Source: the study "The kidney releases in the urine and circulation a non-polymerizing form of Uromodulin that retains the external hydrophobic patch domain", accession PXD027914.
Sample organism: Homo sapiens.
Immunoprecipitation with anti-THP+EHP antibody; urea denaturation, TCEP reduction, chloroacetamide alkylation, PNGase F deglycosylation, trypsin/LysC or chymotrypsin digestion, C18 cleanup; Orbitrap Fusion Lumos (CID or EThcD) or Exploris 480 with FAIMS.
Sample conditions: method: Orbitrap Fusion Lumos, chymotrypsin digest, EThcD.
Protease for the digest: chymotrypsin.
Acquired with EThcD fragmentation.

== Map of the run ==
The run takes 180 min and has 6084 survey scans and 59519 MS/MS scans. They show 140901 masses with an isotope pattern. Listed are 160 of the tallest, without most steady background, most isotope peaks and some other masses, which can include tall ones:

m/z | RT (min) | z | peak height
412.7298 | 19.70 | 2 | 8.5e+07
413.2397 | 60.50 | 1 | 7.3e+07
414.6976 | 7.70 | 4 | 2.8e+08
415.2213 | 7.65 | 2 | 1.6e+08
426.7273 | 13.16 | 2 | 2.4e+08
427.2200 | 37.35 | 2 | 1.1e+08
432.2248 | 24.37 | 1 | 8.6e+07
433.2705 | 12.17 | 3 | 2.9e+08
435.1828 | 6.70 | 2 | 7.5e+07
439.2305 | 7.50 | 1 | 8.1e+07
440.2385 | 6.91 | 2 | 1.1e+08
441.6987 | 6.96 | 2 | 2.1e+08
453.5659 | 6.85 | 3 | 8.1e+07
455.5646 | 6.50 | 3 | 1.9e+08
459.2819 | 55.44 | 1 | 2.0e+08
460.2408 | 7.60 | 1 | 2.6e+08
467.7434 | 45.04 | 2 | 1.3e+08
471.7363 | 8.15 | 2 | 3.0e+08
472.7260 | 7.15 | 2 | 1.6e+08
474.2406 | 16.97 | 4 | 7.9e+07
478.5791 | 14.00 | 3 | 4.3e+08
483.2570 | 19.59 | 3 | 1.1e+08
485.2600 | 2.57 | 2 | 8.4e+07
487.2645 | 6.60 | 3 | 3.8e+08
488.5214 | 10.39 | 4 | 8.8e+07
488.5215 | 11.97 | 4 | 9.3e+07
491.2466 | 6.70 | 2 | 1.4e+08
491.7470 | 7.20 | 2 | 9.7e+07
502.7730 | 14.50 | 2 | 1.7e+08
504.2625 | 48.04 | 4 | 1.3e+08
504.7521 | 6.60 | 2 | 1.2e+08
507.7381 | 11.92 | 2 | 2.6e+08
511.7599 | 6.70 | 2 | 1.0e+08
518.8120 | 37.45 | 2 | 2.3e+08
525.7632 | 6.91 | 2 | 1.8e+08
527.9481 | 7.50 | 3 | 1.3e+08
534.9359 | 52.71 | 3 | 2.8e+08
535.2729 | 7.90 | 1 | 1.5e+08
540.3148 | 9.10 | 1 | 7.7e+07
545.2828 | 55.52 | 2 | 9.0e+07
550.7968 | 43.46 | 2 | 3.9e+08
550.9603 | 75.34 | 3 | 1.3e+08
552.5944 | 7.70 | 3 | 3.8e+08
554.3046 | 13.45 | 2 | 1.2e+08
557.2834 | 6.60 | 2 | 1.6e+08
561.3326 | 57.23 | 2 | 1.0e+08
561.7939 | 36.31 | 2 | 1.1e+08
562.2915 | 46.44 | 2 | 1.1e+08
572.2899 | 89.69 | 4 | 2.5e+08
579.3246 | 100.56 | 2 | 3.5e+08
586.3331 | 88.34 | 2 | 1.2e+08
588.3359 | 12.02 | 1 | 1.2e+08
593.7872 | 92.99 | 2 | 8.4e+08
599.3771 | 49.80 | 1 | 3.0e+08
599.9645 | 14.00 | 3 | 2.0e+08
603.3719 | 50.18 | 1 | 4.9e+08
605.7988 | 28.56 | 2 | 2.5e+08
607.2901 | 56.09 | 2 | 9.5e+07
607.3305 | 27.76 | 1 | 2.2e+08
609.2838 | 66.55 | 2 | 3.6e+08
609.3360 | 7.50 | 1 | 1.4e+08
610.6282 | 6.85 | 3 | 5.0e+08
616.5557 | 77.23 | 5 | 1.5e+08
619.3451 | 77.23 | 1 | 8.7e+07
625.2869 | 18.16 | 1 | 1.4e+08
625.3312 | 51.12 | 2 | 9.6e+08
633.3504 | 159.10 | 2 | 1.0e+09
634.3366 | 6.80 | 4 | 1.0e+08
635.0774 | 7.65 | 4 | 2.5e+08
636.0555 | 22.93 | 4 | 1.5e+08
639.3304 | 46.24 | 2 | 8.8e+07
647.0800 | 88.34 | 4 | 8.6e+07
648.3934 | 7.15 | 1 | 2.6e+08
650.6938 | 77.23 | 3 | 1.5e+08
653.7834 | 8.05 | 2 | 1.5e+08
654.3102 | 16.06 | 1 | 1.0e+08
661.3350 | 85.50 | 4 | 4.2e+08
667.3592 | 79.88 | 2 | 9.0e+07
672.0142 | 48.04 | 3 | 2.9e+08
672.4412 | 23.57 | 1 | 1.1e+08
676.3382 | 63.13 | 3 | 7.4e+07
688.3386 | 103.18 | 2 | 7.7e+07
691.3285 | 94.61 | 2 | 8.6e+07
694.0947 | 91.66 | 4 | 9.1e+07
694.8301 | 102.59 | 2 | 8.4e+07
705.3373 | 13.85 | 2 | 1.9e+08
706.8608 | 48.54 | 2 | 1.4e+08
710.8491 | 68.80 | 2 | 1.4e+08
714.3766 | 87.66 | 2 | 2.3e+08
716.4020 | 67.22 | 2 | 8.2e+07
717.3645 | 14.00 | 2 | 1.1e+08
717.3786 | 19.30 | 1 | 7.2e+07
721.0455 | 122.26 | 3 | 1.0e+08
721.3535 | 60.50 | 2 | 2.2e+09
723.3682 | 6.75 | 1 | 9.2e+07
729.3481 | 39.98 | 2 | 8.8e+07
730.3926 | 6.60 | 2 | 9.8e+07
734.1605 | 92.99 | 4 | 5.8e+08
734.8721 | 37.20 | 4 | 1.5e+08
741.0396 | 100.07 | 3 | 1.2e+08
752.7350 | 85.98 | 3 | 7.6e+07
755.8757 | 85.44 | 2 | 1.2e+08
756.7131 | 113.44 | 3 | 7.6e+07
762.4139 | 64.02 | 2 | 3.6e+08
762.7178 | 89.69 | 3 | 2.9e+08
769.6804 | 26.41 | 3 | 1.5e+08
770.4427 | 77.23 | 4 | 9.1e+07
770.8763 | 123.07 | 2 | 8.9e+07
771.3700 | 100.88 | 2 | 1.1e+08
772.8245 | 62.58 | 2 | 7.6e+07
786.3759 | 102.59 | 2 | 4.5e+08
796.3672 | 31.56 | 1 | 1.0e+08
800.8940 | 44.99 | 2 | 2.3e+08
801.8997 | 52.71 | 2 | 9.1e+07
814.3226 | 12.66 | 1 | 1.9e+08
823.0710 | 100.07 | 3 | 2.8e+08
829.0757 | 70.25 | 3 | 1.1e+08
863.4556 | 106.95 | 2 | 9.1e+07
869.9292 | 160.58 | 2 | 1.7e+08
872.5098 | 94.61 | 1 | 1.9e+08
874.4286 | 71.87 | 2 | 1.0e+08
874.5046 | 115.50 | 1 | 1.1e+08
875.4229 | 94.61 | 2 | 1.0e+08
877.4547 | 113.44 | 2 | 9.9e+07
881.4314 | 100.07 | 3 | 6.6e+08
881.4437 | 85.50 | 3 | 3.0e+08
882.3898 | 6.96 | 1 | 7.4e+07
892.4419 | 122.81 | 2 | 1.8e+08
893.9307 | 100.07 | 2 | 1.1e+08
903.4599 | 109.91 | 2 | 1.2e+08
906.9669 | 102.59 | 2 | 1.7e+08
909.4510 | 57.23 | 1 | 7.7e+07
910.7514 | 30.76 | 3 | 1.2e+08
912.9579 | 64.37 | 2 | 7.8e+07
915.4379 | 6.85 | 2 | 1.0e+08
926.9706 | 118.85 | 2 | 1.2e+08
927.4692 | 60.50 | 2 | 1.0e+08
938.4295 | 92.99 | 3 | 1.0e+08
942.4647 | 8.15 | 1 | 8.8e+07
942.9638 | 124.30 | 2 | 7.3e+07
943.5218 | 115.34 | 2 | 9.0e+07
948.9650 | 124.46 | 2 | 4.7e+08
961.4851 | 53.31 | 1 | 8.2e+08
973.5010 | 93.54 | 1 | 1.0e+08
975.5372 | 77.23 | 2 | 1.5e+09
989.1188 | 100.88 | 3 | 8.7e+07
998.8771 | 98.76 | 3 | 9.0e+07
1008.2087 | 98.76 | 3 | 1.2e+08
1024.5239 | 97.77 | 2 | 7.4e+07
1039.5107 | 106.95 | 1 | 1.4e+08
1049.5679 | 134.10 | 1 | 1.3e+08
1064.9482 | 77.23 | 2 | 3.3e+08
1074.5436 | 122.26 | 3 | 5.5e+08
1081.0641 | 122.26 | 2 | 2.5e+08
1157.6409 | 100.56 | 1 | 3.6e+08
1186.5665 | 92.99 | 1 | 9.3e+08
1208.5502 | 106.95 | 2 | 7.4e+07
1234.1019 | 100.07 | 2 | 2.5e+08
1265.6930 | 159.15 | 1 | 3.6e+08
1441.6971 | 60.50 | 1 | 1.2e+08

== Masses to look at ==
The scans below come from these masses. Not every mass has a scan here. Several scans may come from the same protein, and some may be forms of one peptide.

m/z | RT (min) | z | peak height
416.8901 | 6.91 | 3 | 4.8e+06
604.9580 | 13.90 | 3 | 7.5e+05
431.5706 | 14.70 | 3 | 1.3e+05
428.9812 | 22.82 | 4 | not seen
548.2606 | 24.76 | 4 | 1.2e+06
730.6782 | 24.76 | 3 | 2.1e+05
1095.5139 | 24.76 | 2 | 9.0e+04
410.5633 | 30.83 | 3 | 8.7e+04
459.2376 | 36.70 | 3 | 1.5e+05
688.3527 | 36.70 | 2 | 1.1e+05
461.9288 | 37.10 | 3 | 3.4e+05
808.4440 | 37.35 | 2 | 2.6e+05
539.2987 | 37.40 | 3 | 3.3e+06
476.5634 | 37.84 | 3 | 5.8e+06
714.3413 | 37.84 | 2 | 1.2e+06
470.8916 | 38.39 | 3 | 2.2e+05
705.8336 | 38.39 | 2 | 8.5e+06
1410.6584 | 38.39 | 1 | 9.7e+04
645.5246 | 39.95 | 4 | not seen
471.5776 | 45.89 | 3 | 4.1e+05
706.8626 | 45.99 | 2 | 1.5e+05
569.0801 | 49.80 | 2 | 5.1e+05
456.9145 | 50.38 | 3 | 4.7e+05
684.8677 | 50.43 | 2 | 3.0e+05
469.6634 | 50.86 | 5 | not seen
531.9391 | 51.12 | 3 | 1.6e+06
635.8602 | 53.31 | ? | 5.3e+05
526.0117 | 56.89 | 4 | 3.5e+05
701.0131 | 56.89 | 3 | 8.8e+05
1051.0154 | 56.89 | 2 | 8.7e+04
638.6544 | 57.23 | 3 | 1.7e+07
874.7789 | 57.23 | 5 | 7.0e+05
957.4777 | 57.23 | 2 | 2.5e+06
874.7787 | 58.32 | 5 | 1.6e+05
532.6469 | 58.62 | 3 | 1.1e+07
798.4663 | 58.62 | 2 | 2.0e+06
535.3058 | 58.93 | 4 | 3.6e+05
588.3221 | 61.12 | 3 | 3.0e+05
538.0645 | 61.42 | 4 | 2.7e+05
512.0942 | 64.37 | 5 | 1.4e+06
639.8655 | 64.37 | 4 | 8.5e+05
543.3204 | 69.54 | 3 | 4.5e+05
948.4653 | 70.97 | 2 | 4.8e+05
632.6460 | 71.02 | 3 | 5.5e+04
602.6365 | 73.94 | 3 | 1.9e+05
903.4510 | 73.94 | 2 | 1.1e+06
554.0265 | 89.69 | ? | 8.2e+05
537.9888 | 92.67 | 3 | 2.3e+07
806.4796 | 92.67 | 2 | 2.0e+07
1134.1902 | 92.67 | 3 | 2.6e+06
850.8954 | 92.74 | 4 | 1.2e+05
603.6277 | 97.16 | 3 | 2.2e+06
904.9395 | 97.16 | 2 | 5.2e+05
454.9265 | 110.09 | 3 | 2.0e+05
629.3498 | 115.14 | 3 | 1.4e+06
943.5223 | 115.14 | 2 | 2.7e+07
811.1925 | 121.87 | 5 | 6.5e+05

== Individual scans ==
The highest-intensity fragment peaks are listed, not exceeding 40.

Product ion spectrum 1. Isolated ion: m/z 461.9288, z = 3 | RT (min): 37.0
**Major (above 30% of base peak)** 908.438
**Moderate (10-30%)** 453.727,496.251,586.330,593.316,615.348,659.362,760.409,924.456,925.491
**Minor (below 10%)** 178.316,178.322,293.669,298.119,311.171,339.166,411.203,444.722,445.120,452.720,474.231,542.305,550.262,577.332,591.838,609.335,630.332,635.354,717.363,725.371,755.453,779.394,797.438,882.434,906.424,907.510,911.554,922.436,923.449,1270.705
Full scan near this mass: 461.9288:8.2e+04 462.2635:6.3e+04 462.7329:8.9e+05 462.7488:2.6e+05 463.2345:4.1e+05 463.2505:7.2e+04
Peak identities: 635.354 (c(11) 2+), 717.363 (c(6)), 755.453 (z(7)), 630.332 (c(5)), 591.838 (c(10) 2+), 911.554 (z(8)), 542.305 (c(9) 2+), 474.231 (c(4)), 577.332 (z(10) 2+)
Best match: VDNQRSRLPVSL, probability 90%
From: IgGFc-binding protein (FCGBP, Q9Y6R7)

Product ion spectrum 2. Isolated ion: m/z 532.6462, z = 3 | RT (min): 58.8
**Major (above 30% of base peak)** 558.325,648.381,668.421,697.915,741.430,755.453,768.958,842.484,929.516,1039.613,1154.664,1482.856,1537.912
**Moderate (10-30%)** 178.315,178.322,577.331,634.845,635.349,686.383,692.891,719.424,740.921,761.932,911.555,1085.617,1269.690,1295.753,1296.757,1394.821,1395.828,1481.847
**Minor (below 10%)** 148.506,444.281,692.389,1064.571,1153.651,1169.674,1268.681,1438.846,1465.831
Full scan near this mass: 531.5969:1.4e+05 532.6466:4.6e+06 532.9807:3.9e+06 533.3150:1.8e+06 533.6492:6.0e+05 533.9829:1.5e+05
Against scan 1, the neutral mass is about 212.15 Da heavier. The peaks in common include that scan's z(7), z(8) and z(10) 2+. Moved by the same mass, divided by the ion's charge: that scan's c(4) to 686.383 (c(6) here), c(5) to 842.484 (c(7) here), c(6) to 929.516 (c(8) here), c(9) 2+ to 648.381 (c(11) 2+ here), c(10) 2+ to 697.915 (c(12) 2+ here).
Peak identities: 741.430 (c(13) 2+), 842.484 (c(7)), 755.453 (z(7)), 697.915 (c(12) 2+), 929.516 (c(8)), 1154.664 (z(10)+H), 1482.856 (c(13) iso1), 1039.613 (z(9)), 648.381 (c(11) 2+), 668.421 (z(6)), 558.325 (c(5)), 1269.690 (z(11)+H), 686.383 (c(6)), 1481.847 (c(13)), 911.555 (z(8)), 1085.617 (c(9)), 1395.828 (c(12) iso1), 740.921 (z(13) 2+), 635.349 (z(11) 2+ iso1), 1394.821 (c(12)), 1296.757 (c(11) iso1), 577.331 (z(10) 2+), 692.891 (y(12) 2+ iso1), 1295.753 (c(11)), 634.845 (z(11) 2+), 692.389 (y(12) 2+), 1153.651 (z(10)), 1268.681 (z(11)), 1169.674 (y(10)), 444.281 (c(4))
Best match: VLVDNQRSRLPVSL, probability 99%
From: IgGFc-binding protein (FCGBP, Q9Y6R7)

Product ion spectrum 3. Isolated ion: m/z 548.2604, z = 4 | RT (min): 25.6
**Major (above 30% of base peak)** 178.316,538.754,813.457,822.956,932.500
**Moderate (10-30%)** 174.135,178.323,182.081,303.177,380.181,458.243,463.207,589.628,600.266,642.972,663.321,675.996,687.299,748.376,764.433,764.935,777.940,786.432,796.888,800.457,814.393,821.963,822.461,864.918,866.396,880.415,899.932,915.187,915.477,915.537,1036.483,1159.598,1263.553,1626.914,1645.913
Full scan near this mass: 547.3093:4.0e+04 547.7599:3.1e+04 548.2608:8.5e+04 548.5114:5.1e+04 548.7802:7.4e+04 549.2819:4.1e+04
Peak identities: 182.081 (y(1)), 600.266 (c(4)), 748.376 (c(13) 2+), 663.321 (c(11) 2+), 866.396 (z(7)), 303.177 (c(2)), 589.628 (c(15) 3+), 687.299 (c(5)), 642.972 (c(16) 3+), 864.918 (z(15) 2+), 463.207 (c(3)), 1263.553 (z(11)), 675.996 (c(17) 3+), 174.135 (c(1))
Best match: REC(+57.02)HSKLDPQGAVRDC(+57.02)VY, probability 99%
From: IgGFc-binding protein (FCGBP, Q9Y6R7)

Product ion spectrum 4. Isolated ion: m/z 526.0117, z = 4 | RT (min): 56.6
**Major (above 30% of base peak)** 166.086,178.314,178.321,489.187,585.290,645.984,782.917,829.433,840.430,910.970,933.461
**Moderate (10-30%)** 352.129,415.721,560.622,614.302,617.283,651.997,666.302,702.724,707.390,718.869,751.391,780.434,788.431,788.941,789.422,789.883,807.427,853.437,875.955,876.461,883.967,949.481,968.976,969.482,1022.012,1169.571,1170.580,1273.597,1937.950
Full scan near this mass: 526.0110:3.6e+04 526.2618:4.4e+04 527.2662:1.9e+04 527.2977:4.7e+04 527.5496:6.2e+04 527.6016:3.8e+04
Peak identities: 645.984 (b(17) 3+), 585.290 (c(10) 2+), 933.461 (z(8)), 840.430 (c(15) 2+), 782.917 (c(14) 2+), 829.433 (c(7)), 489.187 (c(4)), 166.086 (y(1)), 718.869 (c(13) 2+), 352.129 (c(3)), 949.481 (y(8)), 876.461 (z(15) 2+ iso1), 1273.597 (z(11)), 875.955 (z(15) 2+), 617.283 (c(5)), 807.427 (z(14) 2+), 751.391 (y(13) 2+), 560.622 (c(15) 3+), 666.302 (z(5)), 1169.571 (c(10)), 883.967 (y(15) 2+)
Best match: SSC(+57.02)HKLVDPQGPLKDC(+57.02)IF, probability 99%
From: IgGFc-binding protein (FCGBP, Q9Y6R7)

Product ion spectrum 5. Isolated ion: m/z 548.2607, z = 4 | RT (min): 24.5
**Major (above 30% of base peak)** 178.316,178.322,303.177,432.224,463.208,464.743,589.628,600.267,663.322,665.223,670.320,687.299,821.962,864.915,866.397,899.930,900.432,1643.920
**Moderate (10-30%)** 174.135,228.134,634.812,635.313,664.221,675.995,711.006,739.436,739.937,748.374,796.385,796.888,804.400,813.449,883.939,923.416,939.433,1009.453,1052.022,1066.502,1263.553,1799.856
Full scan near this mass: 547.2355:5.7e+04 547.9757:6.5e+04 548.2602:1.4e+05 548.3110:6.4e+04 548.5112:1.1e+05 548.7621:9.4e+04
Same precursor as scan 3. Recurring here: that scan's c(5), c(11) 2+, c(13) 2+, c(15) 3+, c(17) 3+, z(7), z(11) and z(15) 2+.
Peak identities: 589.628 (c(15) 3+), 663.322 (c(11) 2+), 464.743 (c(7) 2+), 303.177 (c(2)), 866.397 (z(7)), 670.320 (b(17) 3+), 600.267 (c(4)), 864.915 (z(15) 2+), 463.208 (c(3)), 687.299 (c(5)), 1263.553 (z(11)), 796.888 (z(14) 2+ iso1), 675.995 (c(17) 3+), 635.313 (c(10) 2+ iso1), 883.939 (c(15) 2+), 923.416 (z(8)), 634.812 (c(10) 2+), 939.433 (y(8)), 228.134 (internal-GAV), 796.385 (z(14) 2+), 1009.453 (z(17) 2+), 804.400 (y(14) 2+), 748.374 (c(13) 2+), 174.135 (c(1))
Best match: REC(+57.02)HSKLDPQGAVRDC(+57.02)VY, probability 99%
From: IgGFc-binding protein (FCGBP, Q9Y6R7)

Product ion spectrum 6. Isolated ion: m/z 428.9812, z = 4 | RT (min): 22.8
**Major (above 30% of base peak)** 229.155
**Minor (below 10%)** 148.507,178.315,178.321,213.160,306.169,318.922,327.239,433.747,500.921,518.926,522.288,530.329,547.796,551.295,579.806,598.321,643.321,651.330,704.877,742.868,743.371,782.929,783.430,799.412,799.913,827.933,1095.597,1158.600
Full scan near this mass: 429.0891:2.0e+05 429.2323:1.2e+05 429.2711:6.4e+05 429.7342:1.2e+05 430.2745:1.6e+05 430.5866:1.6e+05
Peak identities: 579.806 (c(11) 2+), 704.877 (c(13) 2+), 522.288 (c(14) 3+), 530.329 (c(5)), 651.330 (y(11) 2+), 743.371 (z(13) 2+ iso1), 643.321 (z(11) 2+), 799.412 (z(14) 2+), 782.929 (c(14) 2+), 500.921 (y(13) 3+), 433.747 (z(7) 2+), 551.295 (c(10) 2+), 306.169 (z(2)), 742.868 (z(13) 2+), 1158.600 (c(11)), 213.160 (b(2))
Best match: VLAQTC(+57.02)GTRPGLHRF, probability 99%
From: IgGFc-binding protein (FCGBP, Q9Y6R7)

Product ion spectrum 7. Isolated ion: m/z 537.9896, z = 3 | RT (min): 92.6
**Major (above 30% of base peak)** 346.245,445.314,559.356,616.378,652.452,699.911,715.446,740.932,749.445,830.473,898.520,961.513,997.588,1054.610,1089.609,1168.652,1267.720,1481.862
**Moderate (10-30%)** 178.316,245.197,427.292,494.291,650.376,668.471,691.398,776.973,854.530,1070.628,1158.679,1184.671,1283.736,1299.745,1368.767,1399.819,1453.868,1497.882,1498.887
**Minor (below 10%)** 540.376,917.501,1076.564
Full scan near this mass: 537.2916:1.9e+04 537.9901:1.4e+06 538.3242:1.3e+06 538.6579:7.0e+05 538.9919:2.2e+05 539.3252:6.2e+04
Peak identities: 740.932 (b(14) 2+), 830.473 (c(8)), 715.446 (c(7)), 749.445 (c(14) 2+), 445.314 (c(4)), 961.513 (c(9)), 1168.652 (z(11)), 559.356 (c(5)), 652.452 (z(6)), 1054.610 (z(10)), 1267.720 (z(12)), 898.520 (z(8)), 1089.609 (c(10)), 346.245 (c(3)), 699.911 (c(13) 2+), 616.378 (c(6)), 997.588 (z(9)), 1368.767 (z(13)), 650.376 (c(12) 2+), 245.197 (c(2)), 691.398 (b(13) 2+), 1184.671 (y(11)), 1299.745 (c(12)), 427.292 (y(4)), 1070.628 (y(10)), 1497.882 (c(14)), 668.471 (y(6)), 1283.736 (y(12)), 540.376 (y(5))
Best match: KVTVNGVDMKLPVVL, probability 99%
From: IgGFc-binding protein (FCGBP, Q9Y6R7)

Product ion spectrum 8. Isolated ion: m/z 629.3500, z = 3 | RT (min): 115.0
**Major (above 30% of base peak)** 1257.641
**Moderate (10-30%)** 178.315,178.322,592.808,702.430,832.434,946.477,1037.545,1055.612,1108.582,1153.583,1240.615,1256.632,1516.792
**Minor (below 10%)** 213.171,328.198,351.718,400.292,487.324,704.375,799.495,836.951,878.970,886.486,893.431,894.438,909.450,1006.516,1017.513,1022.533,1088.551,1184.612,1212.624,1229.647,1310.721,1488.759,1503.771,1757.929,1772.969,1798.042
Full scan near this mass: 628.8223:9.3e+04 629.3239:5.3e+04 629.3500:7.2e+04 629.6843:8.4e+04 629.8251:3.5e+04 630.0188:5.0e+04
Peak identities: 1516.792 (c(15)), 702.430 (y(6)), 832.434 (c(8)), 946.477 (c(9)), 1055.612 (z(10)), 886.486 (c(17) 2+), 1088.551 (c(11)), 351.718 (y(6) 2+), 799.495 (z(7)), 836.951 (c(16) 2+), 1757.929 (z(17)+H), 1488.759 (z(14)+H), 704.375 (c(7)), 487.324 (c(5)), 1184.612 (b(12)), 1503.771 (y(14)), 400.292 (c(4)), 1017.513 (c(10)), 878.970 (z(17) 2+)
Best match: LLVGSC(+57.02)GQNAALPAFRVL, probability 99%
From: IgGFc-binding protein (FCGBP, Q9Y6R7)

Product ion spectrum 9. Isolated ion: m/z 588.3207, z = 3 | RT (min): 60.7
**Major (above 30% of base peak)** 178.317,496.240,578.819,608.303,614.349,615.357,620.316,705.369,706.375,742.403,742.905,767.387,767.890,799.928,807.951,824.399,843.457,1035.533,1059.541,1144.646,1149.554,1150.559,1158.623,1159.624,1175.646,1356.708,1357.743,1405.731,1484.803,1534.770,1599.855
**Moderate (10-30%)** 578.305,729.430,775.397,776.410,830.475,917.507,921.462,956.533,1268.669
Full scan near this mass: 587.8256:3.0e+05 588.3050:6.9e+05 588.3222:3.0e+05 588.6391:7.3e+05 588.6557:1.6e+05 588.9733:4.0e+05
Peak identities: 799.928 (y(15)-NH3 2+), 807.951 (c(15) 2+), 1599.855 (z(15)), 1144.646 (c(11)), 1035.533 (z(9)), 620.316 (z(5)), 917.507 (c(9)), 776.410 (z(6)), 830.475 (c(8)), 729.430 (c(7))
Best match: FVLTPPGTSARNVKEF, probability 99%
From: IgGFc-binding protein (FCGBP, Q9Y6R7)

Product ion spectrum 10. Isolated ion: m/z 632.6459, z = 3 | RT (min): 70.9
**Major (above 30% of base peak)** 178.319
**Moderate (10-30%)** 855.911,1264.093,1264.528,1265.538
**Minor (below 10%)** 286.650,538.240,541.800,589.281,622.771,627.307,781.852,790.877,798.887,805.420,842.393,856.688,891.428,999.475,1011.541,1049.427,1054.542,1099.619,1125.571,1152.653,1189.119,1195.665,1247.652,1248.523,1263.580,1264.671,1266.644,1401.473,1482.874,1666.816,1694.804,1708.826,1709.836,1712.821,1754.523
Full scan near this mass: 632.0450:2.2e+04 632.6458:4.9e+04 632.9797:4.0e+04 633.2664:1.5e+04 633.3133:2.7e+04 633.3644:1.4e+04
Peak identities: 855.911 (c(18) 2+), 1709.836 (z(18)+H), 798.887 (c(17) 2+), 999.475 (c(10)), 541.800 (z(12) 2+), 891.428 (y(19) 2+), 627.307 (y(7)-NH3), 589.281 (b(12)-H2O 2+), 1195.665 (z(13)), 805.420 (y(17) 2+), 1708.826 (z(18)), 781.852 (b(17)-NH3 2+), 1011.541 (z(11))
Best match: NGDPADDLALRGGGQAANAL, probability 90%
From: IgGFc-binding protein (FCGBP, Q9Y6R7)

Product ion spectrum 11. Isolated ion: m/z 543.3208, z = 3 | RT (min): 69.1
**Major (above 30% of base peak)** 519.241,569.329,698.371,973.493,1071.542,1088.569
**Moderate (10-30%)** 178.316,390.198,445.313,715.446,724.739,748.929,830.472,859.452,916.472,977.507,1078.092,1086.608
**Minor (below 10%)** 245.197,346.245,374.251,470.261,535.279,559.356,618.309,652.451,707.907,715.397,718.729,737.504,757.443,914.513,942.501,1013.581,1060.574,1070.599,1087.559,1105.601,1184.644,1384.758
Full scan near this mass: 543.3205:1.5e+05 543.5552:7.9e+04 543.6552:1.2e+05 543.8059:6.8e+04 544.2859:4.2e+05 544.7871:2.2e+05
Against scan 7, this peptide measures about 15.99 Da heavier. Shared peaks include that scan's c(2), c(3), c(4), c(5), c(7), c(8) and z(6). Moved by the same mass, divided by the ion's charge: that scan's b(14) 2+ to 748.929, c(9) to 977.507, c(10) to 1105.601, c(13) 2+ to 707.907, c(14) 2+ to 757.443.
Peak identities: 1088.569 (b(10)), 1071.542 (b(10)-NH3), 830.472 (c(8)), 748.929 (b(14) 2+), 977.507 (c(9)), 715.446 (c(7)), 445.313 (c(4)), 757.443 (c(14) 2+), 914.513 (z(8)), 652.451 (z(6)), 559.356 (c(5)), 1184.644 (z(11)), 1060.574 (a(10)), 1384.758 (z(13)), 707.907 (c(13) 2+), 1070.599 (z(10)), 1013.581 (z(9)), 245.197 (c(2)), 1105.601 (c(10)), 346.245 (c(3))
Best match: KVTVNGVDM(+15.99)KLPVVL, probability 99%
From: IgGFc-binding protein (FCGBP, Q9Y6R7)

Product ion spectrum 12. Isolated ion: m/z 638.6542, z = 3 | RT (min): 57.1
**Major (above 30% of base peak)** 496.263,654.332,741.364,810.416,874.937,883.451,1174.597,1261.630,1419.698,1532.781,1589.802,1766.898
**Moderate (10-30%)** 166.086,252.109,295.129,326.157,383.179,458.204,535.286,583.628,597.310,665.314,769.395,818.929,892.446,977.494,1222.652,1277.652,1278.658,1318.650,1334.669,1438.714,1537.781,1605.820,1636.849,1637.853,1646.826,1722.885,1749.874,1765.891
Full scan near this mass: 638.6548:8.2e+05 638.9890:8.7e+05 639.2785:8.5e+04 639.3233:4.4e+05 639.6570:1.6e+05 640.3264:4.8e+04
Peak identities: 883.451 (c(18) 2+), 1261.630 (z(12)), 654.332 (c(7)), 741.364 (c(8)), 1174.597 (z(11)), 810.416 (b(17) 2+), 874.937 (b(18) 2+), 1589.802 (z(16)), 1532.781 (z(15)), 1419.698 (z(14)), 496.263 (c(5)), 1278.658 (y(12) iso1), 1646.826 (z(17)), 383.179 (c(4)), 769.395 (c(16) 2+), 818.929 (c(17) 2+), 326.157 (c(3)), 1277.652 (y(12)), 597.310 (c(6)), 1334.669 (y(13)), 166.086 (y(1)), 252.109 (b(2)), 1318.650 (z(13)), 295.129 (y(2)), 1637.853 (c(17) iso1), 665.314 (y(6)), 1537.781 (c(16)), 977.494 (y(9)), 1765.891 (c(18)), 1438.714 (c(15)), 892.446 (z(18) 2+), 1605.820 (y(16)), 1636.849 (c(17))
Best match: NHGGITGSRGLQAGDVVEF, probability 99%
From: IgGFc-binding protein (FCGBP, Q9Y6R7)

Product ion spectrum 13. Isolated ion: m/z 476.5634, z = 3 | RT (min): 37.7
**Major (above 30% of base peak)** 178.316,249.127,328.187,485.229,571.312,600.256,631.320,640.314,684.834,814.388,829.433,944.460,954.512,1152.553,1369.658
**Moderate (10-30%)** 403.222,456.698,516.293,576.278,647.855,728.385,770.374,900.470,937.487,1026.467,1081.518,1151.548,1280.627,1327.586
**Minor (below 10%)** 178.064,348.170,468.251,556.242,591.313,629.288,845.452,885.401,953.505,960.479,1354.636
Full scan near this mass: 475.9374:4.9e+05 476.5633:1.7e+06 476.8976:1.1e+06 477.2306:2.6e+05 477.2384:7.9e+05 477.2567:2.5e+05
Peak identities: 485.229 (c(4)), 944.460 (z(8)), 600.256 (c(5)), 829.433 (z(7)), 640.314 (c(11) 2+), 814.388 (c(7)), 631.320 (y(5)), 1026.467 (c(9)), 1081.518 (z(9)), 728.385 (z(6)), 403.222 (z(3)), 516.293 (y(4)), 456.698 (b(8) 2+), 960.479 (y(8)), 348.170 (c(3)), 845.452 (y(7)), 629.288 (y(10) 2+)
Best match: AVC(+57.02)HDTLDPRPF, probability 99%
From: IgGFc-binding protein (FCGBP, Q9Y6R7)

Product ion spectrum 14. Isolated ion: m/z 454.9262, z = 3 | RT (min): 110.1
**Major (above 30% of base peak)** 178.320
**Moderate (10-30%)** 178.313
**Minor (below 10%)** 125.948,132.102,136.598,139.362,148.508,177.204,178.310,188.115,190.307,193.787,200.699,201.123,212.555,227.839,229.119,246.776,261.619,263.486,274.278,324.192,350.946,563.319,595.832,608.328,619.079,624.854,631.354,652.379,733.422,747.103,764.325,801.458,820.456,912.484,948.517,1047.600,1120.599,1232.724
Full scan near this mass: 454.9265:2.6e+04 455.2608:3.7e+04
Peak identities: 1120.599 (c(11)), 820.456 (c(8)), 563.319 (c(5)), 624.854 (c(12) 2+), 324.192 (y(6) 2+), 948.517 (c(9)), 801.458 (z(8)), 631.354 (z(6)), 1047.600 (z(10)), 733.422 (c(7)), 1232.724 (z(12)+H), 229.119 (b(2)), 201.123 (a(2)), 132.102 (y(1))
Best match: DLAFVVASQATKL, probability 99%
From: IgGFc-binding protein (FCGBP, Q9Y6R7)

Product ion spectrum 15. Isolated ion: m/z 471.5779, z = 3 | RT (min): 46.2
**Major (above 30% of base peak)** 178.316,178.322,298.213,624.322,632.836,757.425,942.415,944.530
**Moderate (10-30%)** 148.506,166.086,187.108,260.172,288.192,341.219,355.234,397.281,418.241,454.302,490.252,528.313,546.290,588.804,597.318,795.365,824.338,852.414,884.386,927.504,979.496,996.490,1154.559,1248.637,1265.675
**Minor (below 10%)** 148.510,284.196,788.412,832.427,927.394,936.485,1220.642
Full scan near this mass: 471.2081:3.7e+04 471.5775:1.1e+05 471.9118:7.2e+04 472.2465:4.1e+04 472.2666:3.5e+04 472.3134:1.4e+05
Peak identities: 624.322 (b(11) 2+), 632.836 (c(11) 2+), 166.086 (y(1)), 996.490 (z(8)), 597.318 (c(10) 2+), 1154.559 (z(10)), 418.241 (c(4)), 260.172 (c(2)), 979.496 (c(8)), 588.804 (b(10) 2+), 490.252 (c(8) 2+), 832.427 (c(7))
Best match: KNTGREEFLTAF, probability 99%
From: IgGFc-binding protein (FCGBP, Q9Y6R7)

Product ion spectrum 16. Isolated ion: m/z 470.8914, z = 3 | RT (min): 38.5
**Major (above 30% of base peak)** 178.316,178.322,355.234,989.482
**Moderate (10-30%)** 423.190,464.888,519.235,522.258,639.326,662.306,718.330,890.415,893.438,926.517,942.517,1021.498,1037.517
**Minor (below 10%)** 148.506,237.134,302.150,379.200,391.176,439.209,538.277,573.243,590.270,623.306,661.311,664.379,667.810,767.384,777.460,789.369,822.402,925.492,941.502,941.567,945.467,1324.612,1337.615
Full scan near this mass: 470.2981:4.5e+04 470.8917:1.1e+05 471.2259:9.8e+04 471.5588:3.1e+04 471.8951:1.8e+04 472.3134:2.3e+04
Peak identities: 989.482 (c(11)), 519.235 (c(5)), 718.330 (c(8)), 464.888 (precursor-H2O 3+), 423.190 (z(3)), 893.438 (z(9)), 522.258 (z(4)), 890.415 (c(10)), 1021.498 (z(10)), 639.326 (y(5)), 662.306 (z(13) 2+), 1037.517 (y(10)), 237.134 (internal-VH), 391.176 (c(4)), 538.277 (y(4)), 590.270 (c(6)), 789.369 (c(9)), 661.311 (c(7)), 767.384 (y(7)), 573.243 (b(6)), 1324.612 (z(13)+H), 439.209 (y(3)), 623.306 (z(5)), 302.150 (y(2)), 822.402 (z(8))
Best match: AAAC(+57.02)QAAGATVHPW, probability 99%
From: IgGFc-binding protein (FCGBP, Q9Y6R7)

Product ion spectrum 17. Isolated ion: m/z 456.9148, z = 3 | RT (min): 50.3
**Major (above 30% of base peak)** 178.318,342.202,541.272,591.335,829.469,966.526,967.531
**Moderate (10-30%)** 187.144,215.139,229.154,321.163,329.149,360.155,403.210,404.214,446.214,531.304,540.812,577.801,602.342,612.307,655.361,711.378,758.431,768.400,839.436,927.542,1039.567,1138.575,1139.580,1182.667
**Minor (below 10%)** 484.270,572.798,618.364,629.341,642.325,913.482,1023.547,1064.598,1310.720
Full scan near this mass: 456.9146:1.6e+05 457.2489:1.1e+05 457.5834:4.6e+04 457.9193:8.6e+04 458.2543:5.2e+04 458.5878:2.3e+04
Peak identities: 967.531 (c(10)), 591.335 (c(12) 2+), 541.272 (c(5)), 829.469 (z(8)), 966.526 (z(9)), 839.436 (c(9)), 602.342 (z(5)), 404.214 (c(4)), 1139.580 (z(11)+H), 768.400 (c(8)), 711.378 (c(7)), 215.139 (b(2)), 187.144 (a(2)), 540.812 (c(11) 2+), 1138.575 (z(11)), 577.801 (y(11) 2+), 758.431 (z(7)), 612.307 (c(6)), 1039.567 (y(10)), 531.304 (z(4)), 403.210 (z(3)), 1023.547 (z(10)), 484.270 (c(10) 2+), 618.364 (y(5))
Best match: TIDGHAVGAKLTW, probability 99%
From: IgGFc-binding protein (FCGBP, Q9Y6R7)

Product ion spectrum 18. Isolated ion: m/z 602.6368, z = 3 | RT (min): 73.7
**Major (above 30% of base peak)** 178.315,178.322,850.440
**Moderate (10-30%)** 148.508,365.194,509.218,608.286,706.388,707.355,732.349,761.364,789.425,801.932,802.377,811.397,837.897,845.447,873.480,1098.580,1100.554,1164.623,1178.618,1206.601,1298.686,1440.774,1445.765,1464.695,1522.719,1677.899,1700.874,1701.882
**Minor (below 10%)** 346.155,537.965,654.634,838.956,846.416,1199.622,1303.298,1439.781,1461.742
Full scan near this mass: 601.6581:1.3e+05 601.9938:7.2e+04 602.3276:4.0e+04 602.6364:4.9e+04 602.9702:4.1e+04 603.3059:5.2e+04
Peak identities: 761.364 (c(14) 2+), 802.377 (y(8)), 707.355 (c(6)), 1100.554 (z(11)), 608.286 (c(5)), 509.218 (c(4)), 1298.686 (z(13)), 837.897 (b(16) 2+), 1464.695 (c(13)), 1461.742 (z(14)), 846.416 (c(16) 2+), 1199.622 (z(12)), 346.155 (c(3))
Best match: C(+57.02)PAYVVKSVPGC(+57.02)EGVAL, probability 99%
From: IgGFc-binding protein (FCGBP, Q9Y6R7)

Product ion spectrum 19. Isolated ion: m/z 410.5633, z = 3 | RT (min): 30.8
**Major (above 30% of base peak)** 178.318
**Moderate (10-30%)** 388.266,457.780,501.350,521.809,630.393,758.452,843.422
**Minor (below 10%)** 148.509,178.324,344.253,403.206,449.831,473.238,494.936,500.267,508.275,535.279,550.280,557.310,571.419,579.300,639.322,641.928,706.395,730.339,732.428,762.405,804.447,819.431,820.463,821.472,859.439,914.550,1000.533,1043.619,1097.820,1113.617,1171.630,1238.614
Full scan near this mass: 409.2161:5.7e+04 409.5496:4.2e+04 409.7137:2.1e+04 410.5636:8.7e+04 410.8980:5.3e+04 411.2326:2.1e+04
Peak identities: 521.809 (c(8) 2+), 388.266 (c(3)), 457.780 (c(7) 2+), 630.393 (c(5)), 843.422 (z(6)), 501.350 (c(4)), 758.452 (c(6)), 473.238 (z(3)), 730.339 (z(5)), 1000.533 (z(7)+H), 914.550 (c(7)), 1113.617 (z(8)+H), 859.439 (y(6)), 508.275 (y(7) 2+), 500.267 (z(7) 2+)
Best match: TLRLEQRQW, probability 99%
From: IgGFc-binding protein (FCGBP, Q9Y6R7)

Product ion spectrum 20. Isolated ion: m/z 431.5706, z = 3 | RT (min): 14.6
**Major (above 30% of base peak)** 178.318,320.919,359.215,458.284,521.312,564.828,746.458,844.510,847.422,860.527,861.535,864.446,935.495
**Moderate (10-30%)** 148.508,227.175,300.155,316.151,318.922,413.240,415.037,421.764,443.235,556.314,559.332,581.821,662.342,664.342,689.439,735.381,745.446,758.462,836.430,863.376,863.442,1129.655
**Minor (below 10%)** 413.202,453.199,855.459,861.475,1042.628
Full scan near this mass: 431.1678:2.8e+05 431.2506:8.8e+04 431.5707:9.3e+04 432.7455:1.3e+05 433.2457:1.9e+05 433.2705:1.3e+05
Peak identities: 359.215 (c(3)), 458.284 (c(4)), 564.828 (c(11) 2+), 521.312 (c(10) 2+), 935.495 (z(9)), 559.332 (c(5)), 836.430 (z(8)), 735.381 (z(7)), 581.821 (z(11) 2+), 758.462 (c(7)), 556.314 (b(11) 2+), 664.342 (z(6)), 453.199 (y(4))
Best match: NARVTAKVPSSY, probability 99%
From: IgGFc-binding protein (FCGBP, Q9Y6R7)

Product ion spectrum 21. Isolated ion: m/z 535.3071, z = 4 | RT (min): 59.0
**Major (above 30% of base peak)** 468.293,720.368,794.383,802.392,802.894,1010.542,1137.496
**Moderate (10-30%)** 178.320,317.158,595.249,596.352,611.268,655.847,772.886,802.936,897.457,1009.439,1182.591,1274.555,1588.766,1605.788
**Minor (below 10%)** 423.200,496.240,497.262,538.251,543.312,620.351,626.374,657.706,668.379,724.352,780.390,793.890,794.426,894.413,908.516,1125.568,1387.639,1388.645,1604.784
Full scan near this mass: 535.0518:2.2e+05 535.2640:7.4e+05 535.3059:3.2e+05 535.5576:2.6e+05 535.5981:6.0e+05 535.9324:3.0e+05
Peak identities: 543.312 (c(9) 2+)
Best match: VLVDNQRSRLPVSLSEGRL, probability 60%
From: IgGFc-binding protein (FCGBP, Q9Y6R7), if the peptide is right

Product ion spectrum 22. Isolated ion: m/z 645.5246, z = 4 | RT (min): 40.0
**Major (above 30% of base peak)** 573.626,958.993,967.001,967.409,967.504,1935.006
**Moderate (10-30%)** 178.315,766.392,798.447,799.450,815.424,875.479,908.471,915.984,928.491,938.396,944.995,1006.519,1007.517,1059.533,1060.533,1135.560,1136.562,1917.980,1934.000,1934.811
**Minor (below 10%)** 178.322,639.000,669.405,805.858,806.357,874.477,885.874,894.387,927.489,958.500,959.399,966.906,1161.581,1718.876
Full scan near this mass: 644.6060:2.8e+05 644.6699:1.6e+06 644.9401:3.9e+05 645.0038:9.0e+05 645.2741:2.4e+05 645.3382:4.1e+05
Peak identities: 967.409 (b(16)-NH3 2+), 894.387 (b(15) 2+), 885.874 (b(15)-NH3 2+)
Best match: RSEELC(+57.02)PLSC(+57.02)PPHSHYEAC(+57.02)SY, probability 60%
From: IgGFc-binding protein (FCGBP, Q9Y6R7), if the peptide is right

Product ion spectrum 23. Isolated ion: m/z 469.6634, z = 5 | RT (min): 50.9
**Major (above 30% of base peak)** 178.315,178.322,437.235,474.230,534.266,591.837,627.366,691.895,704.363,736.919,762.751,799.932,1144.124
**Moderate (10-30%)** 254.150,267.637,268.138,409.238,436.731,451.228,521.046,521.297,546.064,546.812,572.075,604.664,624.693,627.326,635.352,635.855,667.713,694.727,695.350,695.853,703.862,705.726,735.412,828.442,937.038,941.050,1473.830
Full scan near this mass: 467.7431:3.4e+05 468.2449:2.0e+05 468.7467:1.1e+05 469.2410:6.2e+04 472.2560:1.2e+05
Relative to scan 1, this peptide measures about 960.52 Da heavier. Shared peaks include that scan's c(4), c(10) 2+ and c(11) 2+.
Peak identities: 736.919 (z(13) 2+), 437.235 (c(7) 2+), 591.837 (c(10) 2+), 799.932 (c(14) 2+), 474.230 (c(4)), 691.895 (c(12) 2+), 635.855 (c(11) 2+ iso1), 735.412 (c(13) 2+), 828.442 (c(15) 2+), 546.812 (y(9) 2+), 635.352 (c(11) 2+), 624.693 (z(16) 3+), 1473.830 (z(13)+H), 604.664 (c(16) 3+)
Best match: VDNQRSRLPVSLSEGRLRVY, probability 90%
From: IgGFc-binding protein (FCGBP, Q9Y6R7)

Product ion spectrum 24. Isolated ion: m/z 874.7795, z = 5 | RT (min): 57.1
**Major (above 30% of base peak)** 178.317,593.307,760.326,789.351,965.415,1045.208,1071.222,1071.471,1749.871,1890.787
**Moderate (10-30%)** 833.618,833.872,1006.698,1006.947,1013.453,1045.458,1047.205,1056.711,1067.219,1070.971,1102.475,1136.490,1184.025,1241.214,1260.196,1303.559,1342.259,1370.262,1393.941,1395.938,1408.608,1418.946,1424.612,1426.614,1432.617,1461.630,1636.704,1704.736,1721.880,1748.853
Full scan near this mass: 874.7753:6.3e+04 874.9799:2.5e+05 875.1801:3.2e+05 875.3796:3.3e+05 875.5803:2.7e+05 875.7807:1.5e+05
Peak identities: 593.307 (c(5)), 760.326 (c(13) 2+), 1071.471 (z(27) 3+), 965.415 (c(8)), 1006.947 (b(17) 2+), 1426.614 (z(24) 2+), 1636.704 (y(14)-H2O), 1241.214 (c(32) 3+), 1102.475 (c(9)), 1260.196 (z(32) 3+)
Best match: SC(+57.02)VTKDPC(+57.02)HGVTC(+57.02)RPQETC(+57.02)KEQGGQGVC(+57.02)LPNYEATC(+57.02)W, probability 60%
From: IgGFc-binding protein (FCGBP, Q9Y6R7), if the peptide is right

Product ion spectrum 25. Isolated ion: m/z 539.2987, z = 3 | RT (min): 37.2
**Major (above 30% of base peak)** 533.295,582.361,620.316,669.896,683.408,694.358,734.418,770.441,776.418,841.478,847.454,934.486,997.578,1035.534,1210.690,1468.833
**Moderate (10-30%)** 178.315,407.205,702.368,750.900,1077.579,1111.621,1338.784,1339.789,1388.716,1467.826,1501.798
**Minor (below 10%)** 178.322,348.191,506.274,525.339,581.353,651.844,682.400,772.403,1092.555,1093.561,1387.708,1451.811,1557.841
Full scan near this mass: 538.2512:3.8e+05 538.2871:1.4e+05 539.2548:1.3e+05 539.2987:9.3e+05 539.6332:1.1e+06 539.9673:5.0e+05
Against scan 9, this peptide measures about 147.07 Da lighter. Recurring here: that scan's z(5), z(6) and z(9). Moved by the same mass, divided by the ion's charge: that scan's c(7) to 582.361 (c(6) here), c(8) to 683.408 (c(7) here), c(9) to 770.441 (c(8) here), c(11) to 997.578 (c(10) here), c(15) 2+ to 734.418 (c(14) 2+ here).
Peak identities: 734.418 (c(14) 2+), 997.578 (c(10)), 620.316 (z(5)), 1210.690 (c(12)), 669.896 (c(13) 2+), 683.408 (c(7)), 1035.534 (z(9)), 934.486 (z(8)), 582.361 (c(6)), 847.454 (z(7)), 533.295 (precursor-H2O 3+), 770.441 (c(8)), 694.358 (z(13) 2+), 776.418 (z(6)), 841.478 (c(9)), 407.205 (z(3)), 1388.716 (z(13)+H), 702.368 (y(13) 2+), 1339.789 (c(13) iso1), 1467.826 (c(14)), 1338.784 (c(13)), 750.900 (z(14) 2+), 1501.798 (z(14)+H), 1111.621 (c(11)), 651.844 (y(12) 2+), 1093.561 (z(10)+H), 1387.708 (z(13)), 506.274 (z(4)), 682.400 (c(7)-H), 525.339 (c(5)), 1092.555 (z(10)), 581.353 (c(6)-H)
Best match: VLTPPGTSARNVKEF, probability 99%
From: IgGFc-binding protein (FCGBP, Q9Y6R7)

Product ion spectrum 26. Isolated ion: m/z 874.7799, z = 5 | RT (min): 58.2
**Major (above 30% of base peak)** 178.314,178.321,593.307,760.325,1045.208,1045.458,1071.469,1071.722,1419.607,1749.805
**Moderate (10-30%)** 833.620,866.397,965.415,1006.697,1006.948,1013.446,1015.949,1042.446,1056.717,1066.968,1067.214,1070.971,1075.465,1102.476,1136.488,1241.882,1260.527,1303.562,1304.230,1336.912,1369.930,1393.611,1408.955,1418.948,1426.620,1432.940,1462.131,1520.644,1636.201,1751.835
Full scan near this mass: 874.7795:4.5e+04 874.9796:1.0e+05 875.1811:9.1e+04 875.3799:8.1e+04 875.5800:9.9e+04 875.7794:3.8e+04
Peak identities: 593.307 (c(5)), 1071.469 (z(27) 3+), 760.325 (c(13) 2+), 1102.476 (c(9)), 1426.620 (z(24) 2+), 1006.948 (b(17) 2+), 965.415 (c(8))
Best match: SC(+57.02)VTKDPC(+57.02)HGVTC(+57.02)RPQETC(+57.02)KEQGGQGVC(+57.02)LPNYEATC(+57.02)W, probability 60%
From: IgGFc-binding protein (FCGBP, Q9Y6R7), if the peptide is right

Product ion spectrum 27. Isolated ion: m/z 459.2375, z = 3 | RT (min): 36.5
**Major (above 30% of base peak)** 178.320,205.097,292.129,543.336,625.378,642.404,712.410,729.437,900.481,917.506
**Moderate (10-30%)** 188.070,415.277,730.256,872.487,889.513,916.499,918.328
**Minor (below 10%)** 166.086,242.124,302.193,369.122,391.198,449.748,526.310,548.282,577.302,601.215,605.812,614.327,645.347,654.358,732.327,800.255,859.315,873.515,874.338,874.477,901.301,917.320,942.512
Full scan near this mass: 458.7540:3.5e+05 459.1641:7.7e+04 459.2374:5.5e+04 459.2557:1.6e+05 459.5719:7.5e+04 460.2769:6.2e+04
Peak identities: 205.097 (y(2)-H2O), 605.812 (b(12) 2+), 942.512 (c(9)), 577.302 (b(11) 2+), 166.086 (y(1)), 614.327 (c(12) 2+), 242.124 (c(2))
Best match: SHSVSLTRGEVGF, probability 85%
From: IgGFc-binding protein (FCGBP, Q9Y6R7)

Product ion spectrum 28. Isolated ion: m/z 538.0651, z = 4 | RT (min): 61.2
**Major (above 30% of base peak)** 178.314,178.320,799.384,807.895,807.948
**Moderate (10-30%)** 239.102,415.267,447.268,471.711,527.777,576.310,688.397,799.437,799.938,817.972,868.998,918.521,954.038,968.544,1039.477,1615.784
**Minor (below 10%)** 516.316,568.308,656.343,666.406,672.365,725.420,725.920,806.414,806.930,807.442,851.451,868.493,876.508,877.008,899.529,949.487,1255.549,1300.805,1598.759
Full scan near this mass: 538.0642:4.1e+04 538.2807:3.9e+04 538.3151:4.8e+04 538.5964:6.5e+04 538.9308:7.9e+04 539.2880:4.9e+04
Peak identities: 817.972 (z(17) 2+), 868.998 (z(18) 2+ iso1), 954.038 (c(20) 2+), 918.521 (c(19) 2+), 415.267 (c(4)), 877.008 (y(18) 2+ iso1), 868.493 (z(18) 2+), 516.316 (c(5)), 851.451 (z(9)), 876.508 (y(18) 2+)
Best match: VVAQTKAISGLTIDGHAVGAKL, probability 60%
From: IgGFc-binding protein (FCGBP, Q9Y6R7), if the peptide is right

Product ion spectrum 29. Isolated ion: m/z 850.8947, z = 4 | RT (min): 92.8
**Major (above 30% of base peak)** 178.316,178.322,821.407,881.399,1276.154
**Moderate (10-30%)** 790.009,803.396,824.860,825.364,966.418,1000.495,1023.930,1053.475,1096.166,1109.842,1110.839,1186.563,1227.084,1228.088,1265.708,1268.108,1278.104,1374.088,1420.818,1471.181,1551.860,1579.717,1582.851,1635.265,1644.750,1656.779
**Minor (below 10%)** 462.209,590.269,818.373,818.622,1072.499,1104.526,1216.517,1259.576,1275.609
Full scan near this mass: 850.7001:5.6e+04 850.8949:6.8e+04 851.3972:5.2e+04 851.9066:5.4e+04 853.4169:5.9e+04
Peak identities: 1096.166 (c(30) 3+), 825.364 (c(15) 2+ iso1), 1579.717 (c(29) 2+), 824.860 (c(15) 2+), 1374.088 (c(25) 2+), 1227.084 (z(23) 2+), 1023.930 (c(19) 2+), 1053.475 (c(29) 3+), 966.418 (c(18) 2+), 1109.842 (z(30) 3+), 1216.517 (c(22) 2+), 462.209 (c(4)), 1259.576 (c(11)), 590.269 (c(5))
Best match: GNSWQEETRPGC(+57.02)GATEPGDC(+57.02)PKLDSLVAQQL, probability 90%
From: IgGFc-binding protein (FCGBP, Q9Y6R7)

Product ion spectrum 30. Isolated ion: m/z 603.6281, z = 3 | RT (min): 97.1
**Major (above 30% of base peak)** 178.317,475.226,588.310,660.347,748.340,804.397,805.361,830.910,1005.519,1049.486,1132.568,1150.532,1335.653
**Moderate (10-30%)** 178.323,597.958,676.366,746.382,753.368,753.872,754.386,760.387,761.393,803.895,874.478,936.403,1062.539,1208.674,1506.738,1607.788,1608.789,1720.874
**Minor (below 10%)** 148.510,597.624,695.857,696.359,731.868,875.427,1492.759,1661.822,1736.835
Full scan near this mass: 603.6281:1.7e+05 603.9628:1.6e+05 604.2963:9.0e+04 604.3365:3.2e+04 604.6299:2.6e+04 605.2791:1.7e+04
Peak identities: 805.361 (c(7)), 1005.519 (z(9)), 588.310 (c(5)), 1150.532 (c(10)), 830.910 (c(15) 2+), 748.340 (c(6)), 1049.486 (c(9)), 1335.653 (z(12)), 660.347 (z(6)), 475.226 (c(4)), 761.393 (z(7)), 936.403 (c(8)), 874.478 (z(8)), 753.872 (c(13) 2+), 1608.789 (z(14)+H iso1), 1062.539 (z(10)), 1607.788 (z(14)+H), 803.895 (z(14) 2+), 746.382 (z(13) 2+), 597.958 (precursor-H2O 3+ iso1), 760.387 (y(7)-NH3), 676.366 (y(6)), 754.386 (y(13) 2+), 1506.738 (c(13)), 1492.759 (z(13)+H), 1661.822 (y(15)-H2O), 696.359 (c(12) 2+), 597.624 (precursor-H2O 3+)
Best match: EGDRLC(+57.02)GMLTKLDGPF, probability 98%
From: IgGFc-binding protein (FCGBP, Q9Y6R7)

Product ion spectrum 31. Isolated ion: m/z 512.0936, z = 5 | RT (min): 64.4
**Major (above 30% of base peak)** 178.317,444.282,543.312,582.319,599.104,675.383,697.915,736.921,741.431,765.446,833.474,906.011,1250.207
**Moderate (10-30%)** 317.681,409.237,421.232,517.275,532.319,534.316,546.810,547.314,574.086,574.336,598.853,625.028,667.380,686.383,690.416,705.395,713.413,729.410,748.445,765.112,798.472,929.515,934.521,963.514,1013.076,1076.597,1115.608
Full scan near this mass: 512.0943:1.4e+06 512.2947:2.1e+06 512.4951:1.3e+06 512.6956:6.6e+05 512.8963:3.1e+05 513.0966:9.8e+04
Relative to scan 23, this peptide measures about 212.15 Da heavier. Recurring here: scan 23's y(9) 2+ and z(13) 2+. Moved by the same mass, divided by the ion's charge: that scan's c(4) to 686.383 (c(6) here), c(7) 2+ to 543.312 (c(9) 2+ here), c(10) 2+ to 697.915 (c(12) 2+ here), c(11) 2+ to 741.431 (c(13) 2+ here), c(14) 2+ to 906.011 (c(16) 2+ here).
Peak identities: 736.921 (z(13) 2+), 543.312 (c(9) 2+), 697.915 (c(12) 2+), 741.431 (c(13) 2+), 906.011 (c(16) 2+), 675.383 (c(18) 3+), 444.282 (c(4)), 582.319 (z(10) 2+), 765.446 (c(20) 3+ iso1), 686.383 (c(6)), 705.395 (z(18) 3+), 934.521 (c(17) 2+), 963.514 (z(8)), 532.319 (c(14) 3+), 1076.597 (z(9)), 748.445 (z(6)+H), 667.380 (z(17) 3+), 690.416 (z(5)), 765.112 (c(20) 3+), 547.314 (y(9) 2+ iso1), 534.316 (z(4)), 929.515 (c(8)), 421.232 (z(3)), 546.810 (y(9) 2+)
Best match: VLVDNQRSRLPVSLSEGRLRVY, probability 99%
From: IgGFc-binding protein (FCGBP, Q9Y6R7)

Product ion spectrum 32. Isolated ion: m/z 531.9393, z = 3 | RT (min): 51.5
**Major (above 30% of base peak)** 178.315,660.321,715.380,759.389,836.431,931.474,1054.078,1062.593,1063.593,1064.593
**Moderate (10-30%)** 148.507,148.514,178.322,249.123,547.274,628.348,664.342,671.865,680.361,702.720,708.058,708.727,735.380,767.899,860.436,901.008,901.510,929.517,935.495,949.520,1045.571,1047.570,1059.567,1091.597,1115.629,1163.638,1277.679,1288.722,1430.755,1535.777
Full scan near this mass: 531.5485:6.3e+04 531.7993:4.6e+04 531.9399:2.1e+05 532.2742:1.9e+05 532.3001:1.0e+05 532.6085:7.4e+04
Compared with scan 20, the neutral mass is about 301.11 Da heavier. Recurring here: scan 20's z(6), z(7), z(8) and z(9). Moved by the same mass, divided by the ion's charge: that scan's c(3) to 660.321 (c(5) here), c(4) to 759.389 (c(6) here), c(5) to 860.436 (c(7) here), c(7) to 1059.567 (c(9) here), c(10) 2+ to 671.865 (c(12) 2+ here).
Peak identities: 715.380 (c(13) 2+), 660.321 (c(5)), 759.389 (c(6)), 836.431 (z(8)), 931.474 (c(8)), 935.495 (z(9)), 860.436 (c(7)), 628.348 (c(11) 2+), 664.342 (z(6)), 671.865 (c(12) 2+), 735.380 (z(7)), 1163.638 (z(11)+H), 1059.567 (c(9)), 680.361 (y(6)), 1277.679 (z(12)+H), 1091.597 (z(10))
Best match: DWNARVTAKVPSSY, probability 99%
From: IgGFc-binding protein (FCGBP, Q9Y6R7)

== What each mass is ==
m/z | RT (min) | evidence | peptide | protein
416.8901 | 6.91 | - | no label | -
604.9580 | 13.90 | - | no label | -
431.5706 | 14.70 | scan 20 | NARVTAKVPSSY | FCGBP
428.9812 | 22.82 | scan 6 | VLAQTC(+57.02)GTRPGLHRF | FCGBP
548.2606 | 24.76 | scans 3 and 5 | REC(+57.02)HSKLDPQGAVRDC(+57.02)VY | FCGBP
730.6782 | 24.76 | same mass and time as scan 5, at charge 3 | REC(+57.02)HSKLDPQGAVRDC(+57.02)VY | FCGBP
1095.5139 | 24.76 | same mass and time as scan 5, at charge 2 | REC(+57.02)HSKLDPQGAVRDC(+57.02)VY | FCGBP
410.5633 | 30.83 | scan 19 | TLRLEQRQW | FCGBP
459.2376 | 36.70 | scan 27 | SHSVSLTRGEVGF | FCGBP
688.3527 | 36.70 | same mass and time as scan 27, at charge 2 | SHSVSLTRGEVGF | FCGBP
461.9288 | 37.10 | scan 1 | VDNQRSRLPVSL | FCGBP
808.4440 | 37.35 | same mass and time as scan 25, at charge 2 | VLTPPGTSARNVKEF | FCGBP
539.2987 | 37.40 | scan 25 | VLTPPGTSARNVKEF | FCGBP
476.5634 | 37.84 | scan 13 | AVC(+57.02)HDTLDPRPF | FCGBP
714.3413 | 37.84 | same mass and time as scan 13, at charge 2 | AVC(+57.02)HDTLDPRPF | FCGBP
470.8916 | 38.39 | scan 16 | AAAC(+57.02)QAAGATVHPW | FCGBP
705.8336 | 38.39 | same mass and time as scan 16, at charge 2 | AAAC(+57.02)QAAGATVHPW | FCGBP
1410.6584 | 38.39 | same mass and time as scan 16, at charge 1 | AAAC(+57.02)QAAGATVHPW | FCGBP
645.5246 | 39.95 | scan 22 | RSEELC(+57.02)PLSC(+57.02)PPHSHYEAC(+57.02)SY (uncertain) | FCGBP, if the peptide is right
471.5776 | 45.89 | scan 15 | KNTGREEFLTAF | FCGBP
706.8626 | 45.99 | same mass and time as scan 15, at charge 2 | KNTGREEFLTAF | FCGBP
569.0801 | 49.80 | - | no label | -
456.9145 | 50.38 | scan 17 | TIDGHAVGAKLTW | FCGBP
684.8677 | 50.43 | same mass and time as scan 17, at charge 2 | TIDGHAVGAKLTW | FCGBP
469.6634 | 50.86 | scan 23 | VDNQRSRLPVSLSEGRLRVY | FCGBP
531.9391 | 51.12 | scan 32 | DWNARVTAKVPSSY | FCGBP
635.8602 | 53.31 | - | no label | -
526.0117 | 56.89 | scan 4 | SSC(+57.02)HKLVDPQGPLKDC(+57.02)IF | FCGBP
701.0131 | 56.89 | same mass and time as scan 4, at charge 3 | SSC(+57.02)HKLVDPQGPLKDC(+57.02)IF | FCGBP
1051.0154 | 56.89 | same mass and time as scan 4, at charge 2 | SSC(+57.02)HKLVDPQGPLKDC(+57.02)IF | FCGBP
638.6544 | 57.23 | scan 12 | NHGGITGSRGLQAGDVVEF | FCGBP
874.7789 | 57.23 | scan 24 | SC(+57.02)VTKDPC(+57.02)HGVTC(+57.02)RPQETC(+57.02)KEQGGQGVC(+57.02)LPNYEATC(+57.02)W (uncertain) | FCGBP, if the peptide is right
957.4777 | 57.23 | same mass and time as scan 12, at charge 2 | NHGGITGSRGLQAGDVVEF | FCGBP
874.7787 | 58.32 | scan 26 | SC(+57.02)VTKDPC(+57.02)HGVTC(+57.02)RPQETC(+57.02)KEQGGQGVC(+57.02)LPNYEATC(+57.02)W (uncertain) | FCGBP, if the peptide is right
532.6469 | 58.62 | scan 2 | VLVDNQRSRLPVSL | FCGBP
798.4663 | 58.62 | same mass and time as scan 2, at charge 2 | VLVDNQRSRLPVSL | FCGBP
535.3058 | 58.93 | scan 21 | VLVDNQRSRLPVSLSEGRL (uncertain) | FCGBP, if the peptide is right
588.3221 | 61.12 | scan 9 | FVLTPPGTSARNVKEF | FCGBP
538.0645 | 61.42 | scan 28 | VVAQTKAISGLTIDGHAVGAKL (uncertain) | FCGBP, if the peptide is right
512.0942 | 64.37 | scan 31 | VLVDNQRSRLPVSLSEGRLRVY | FCGBP
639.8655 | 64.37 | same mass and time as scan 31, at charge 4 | VLVDNQRSRLPVSLSEGRLRVY | FCGBP
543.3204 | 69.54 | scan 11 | KVTVNGVDM(+15.99)KLPVVL | FCGBP
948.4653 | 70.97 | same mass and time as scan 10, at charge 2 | NGDPADDLALRGGGQAANAL | FCGBP
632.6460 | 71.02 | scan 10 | NGDPADDLALRGGGQAANAL | FCGBP
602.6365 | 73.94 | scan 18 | C(+57.02)PAYVVKSVPGC(+57.02)EGVAL | FCGBP
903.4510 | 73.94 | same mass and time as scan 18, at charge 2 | C(+57.02)PAYVVKSVPGC(+57.02)EGVAL | FCGBP
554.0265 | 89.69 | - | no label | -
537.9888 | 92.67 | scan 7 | KVTVNGVDMKLPVVL | FCGBP
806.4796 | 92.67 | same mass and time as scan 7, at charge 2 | KVTVNGVDMKLPVVL | FCGBP
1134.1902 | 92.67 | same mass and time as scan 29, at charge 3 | GNSWQEETRPGC(+57.02)GATEPGDC(+57.02)PKLDSLVAQQL | FCGBP
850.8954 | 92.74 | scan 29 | GNSWQEETRPGC(+57.02)GATEPGDC(+57.02)PKLDSLVAQQL | FCGBP
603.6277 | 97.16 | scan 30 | EGDRLC(+57.02)GMLTKLDGPF | FCGBP
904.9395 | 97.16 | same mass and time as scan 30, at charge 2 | EGDRLC(+57.02)GMLTKLDGPF | FCGBP
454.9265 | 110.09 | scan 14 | DLAFVVASQATKL | FCGBP
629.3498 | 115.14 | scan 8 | LLVGSC(+57.02)GQNAALPAFRVL | FCGBP
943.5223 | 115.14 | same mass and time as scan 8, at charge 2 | LLVGSC(+57.02)GQNAALPAFRVL | FCGBP
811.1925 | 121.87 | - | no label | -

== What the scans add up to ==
- Scans 1, 2, 3, 4, 5, 6, 7, 8, 9, 10, 11, 12, 13, 14, 15, 16, 17, 18, 19, 20, 23, 25, 27, 29, 30, 31 and 32: 25 peptides of IgGFc-binding protein (FCGBP, Q9Y6R7). These scans cover residues 29-40, 144-159, 264-276, 279-297, 343-359, 371-383, 537-571, 669-696, 889-906, 982-995, 1007-1026, 1029-1059, 1076-1093, 1113-1126, 1277-1291, 1319-1342 and 1472-1489 of its 5405 residues. Scans 21, 22, 24, 26 and 28 may belong here too.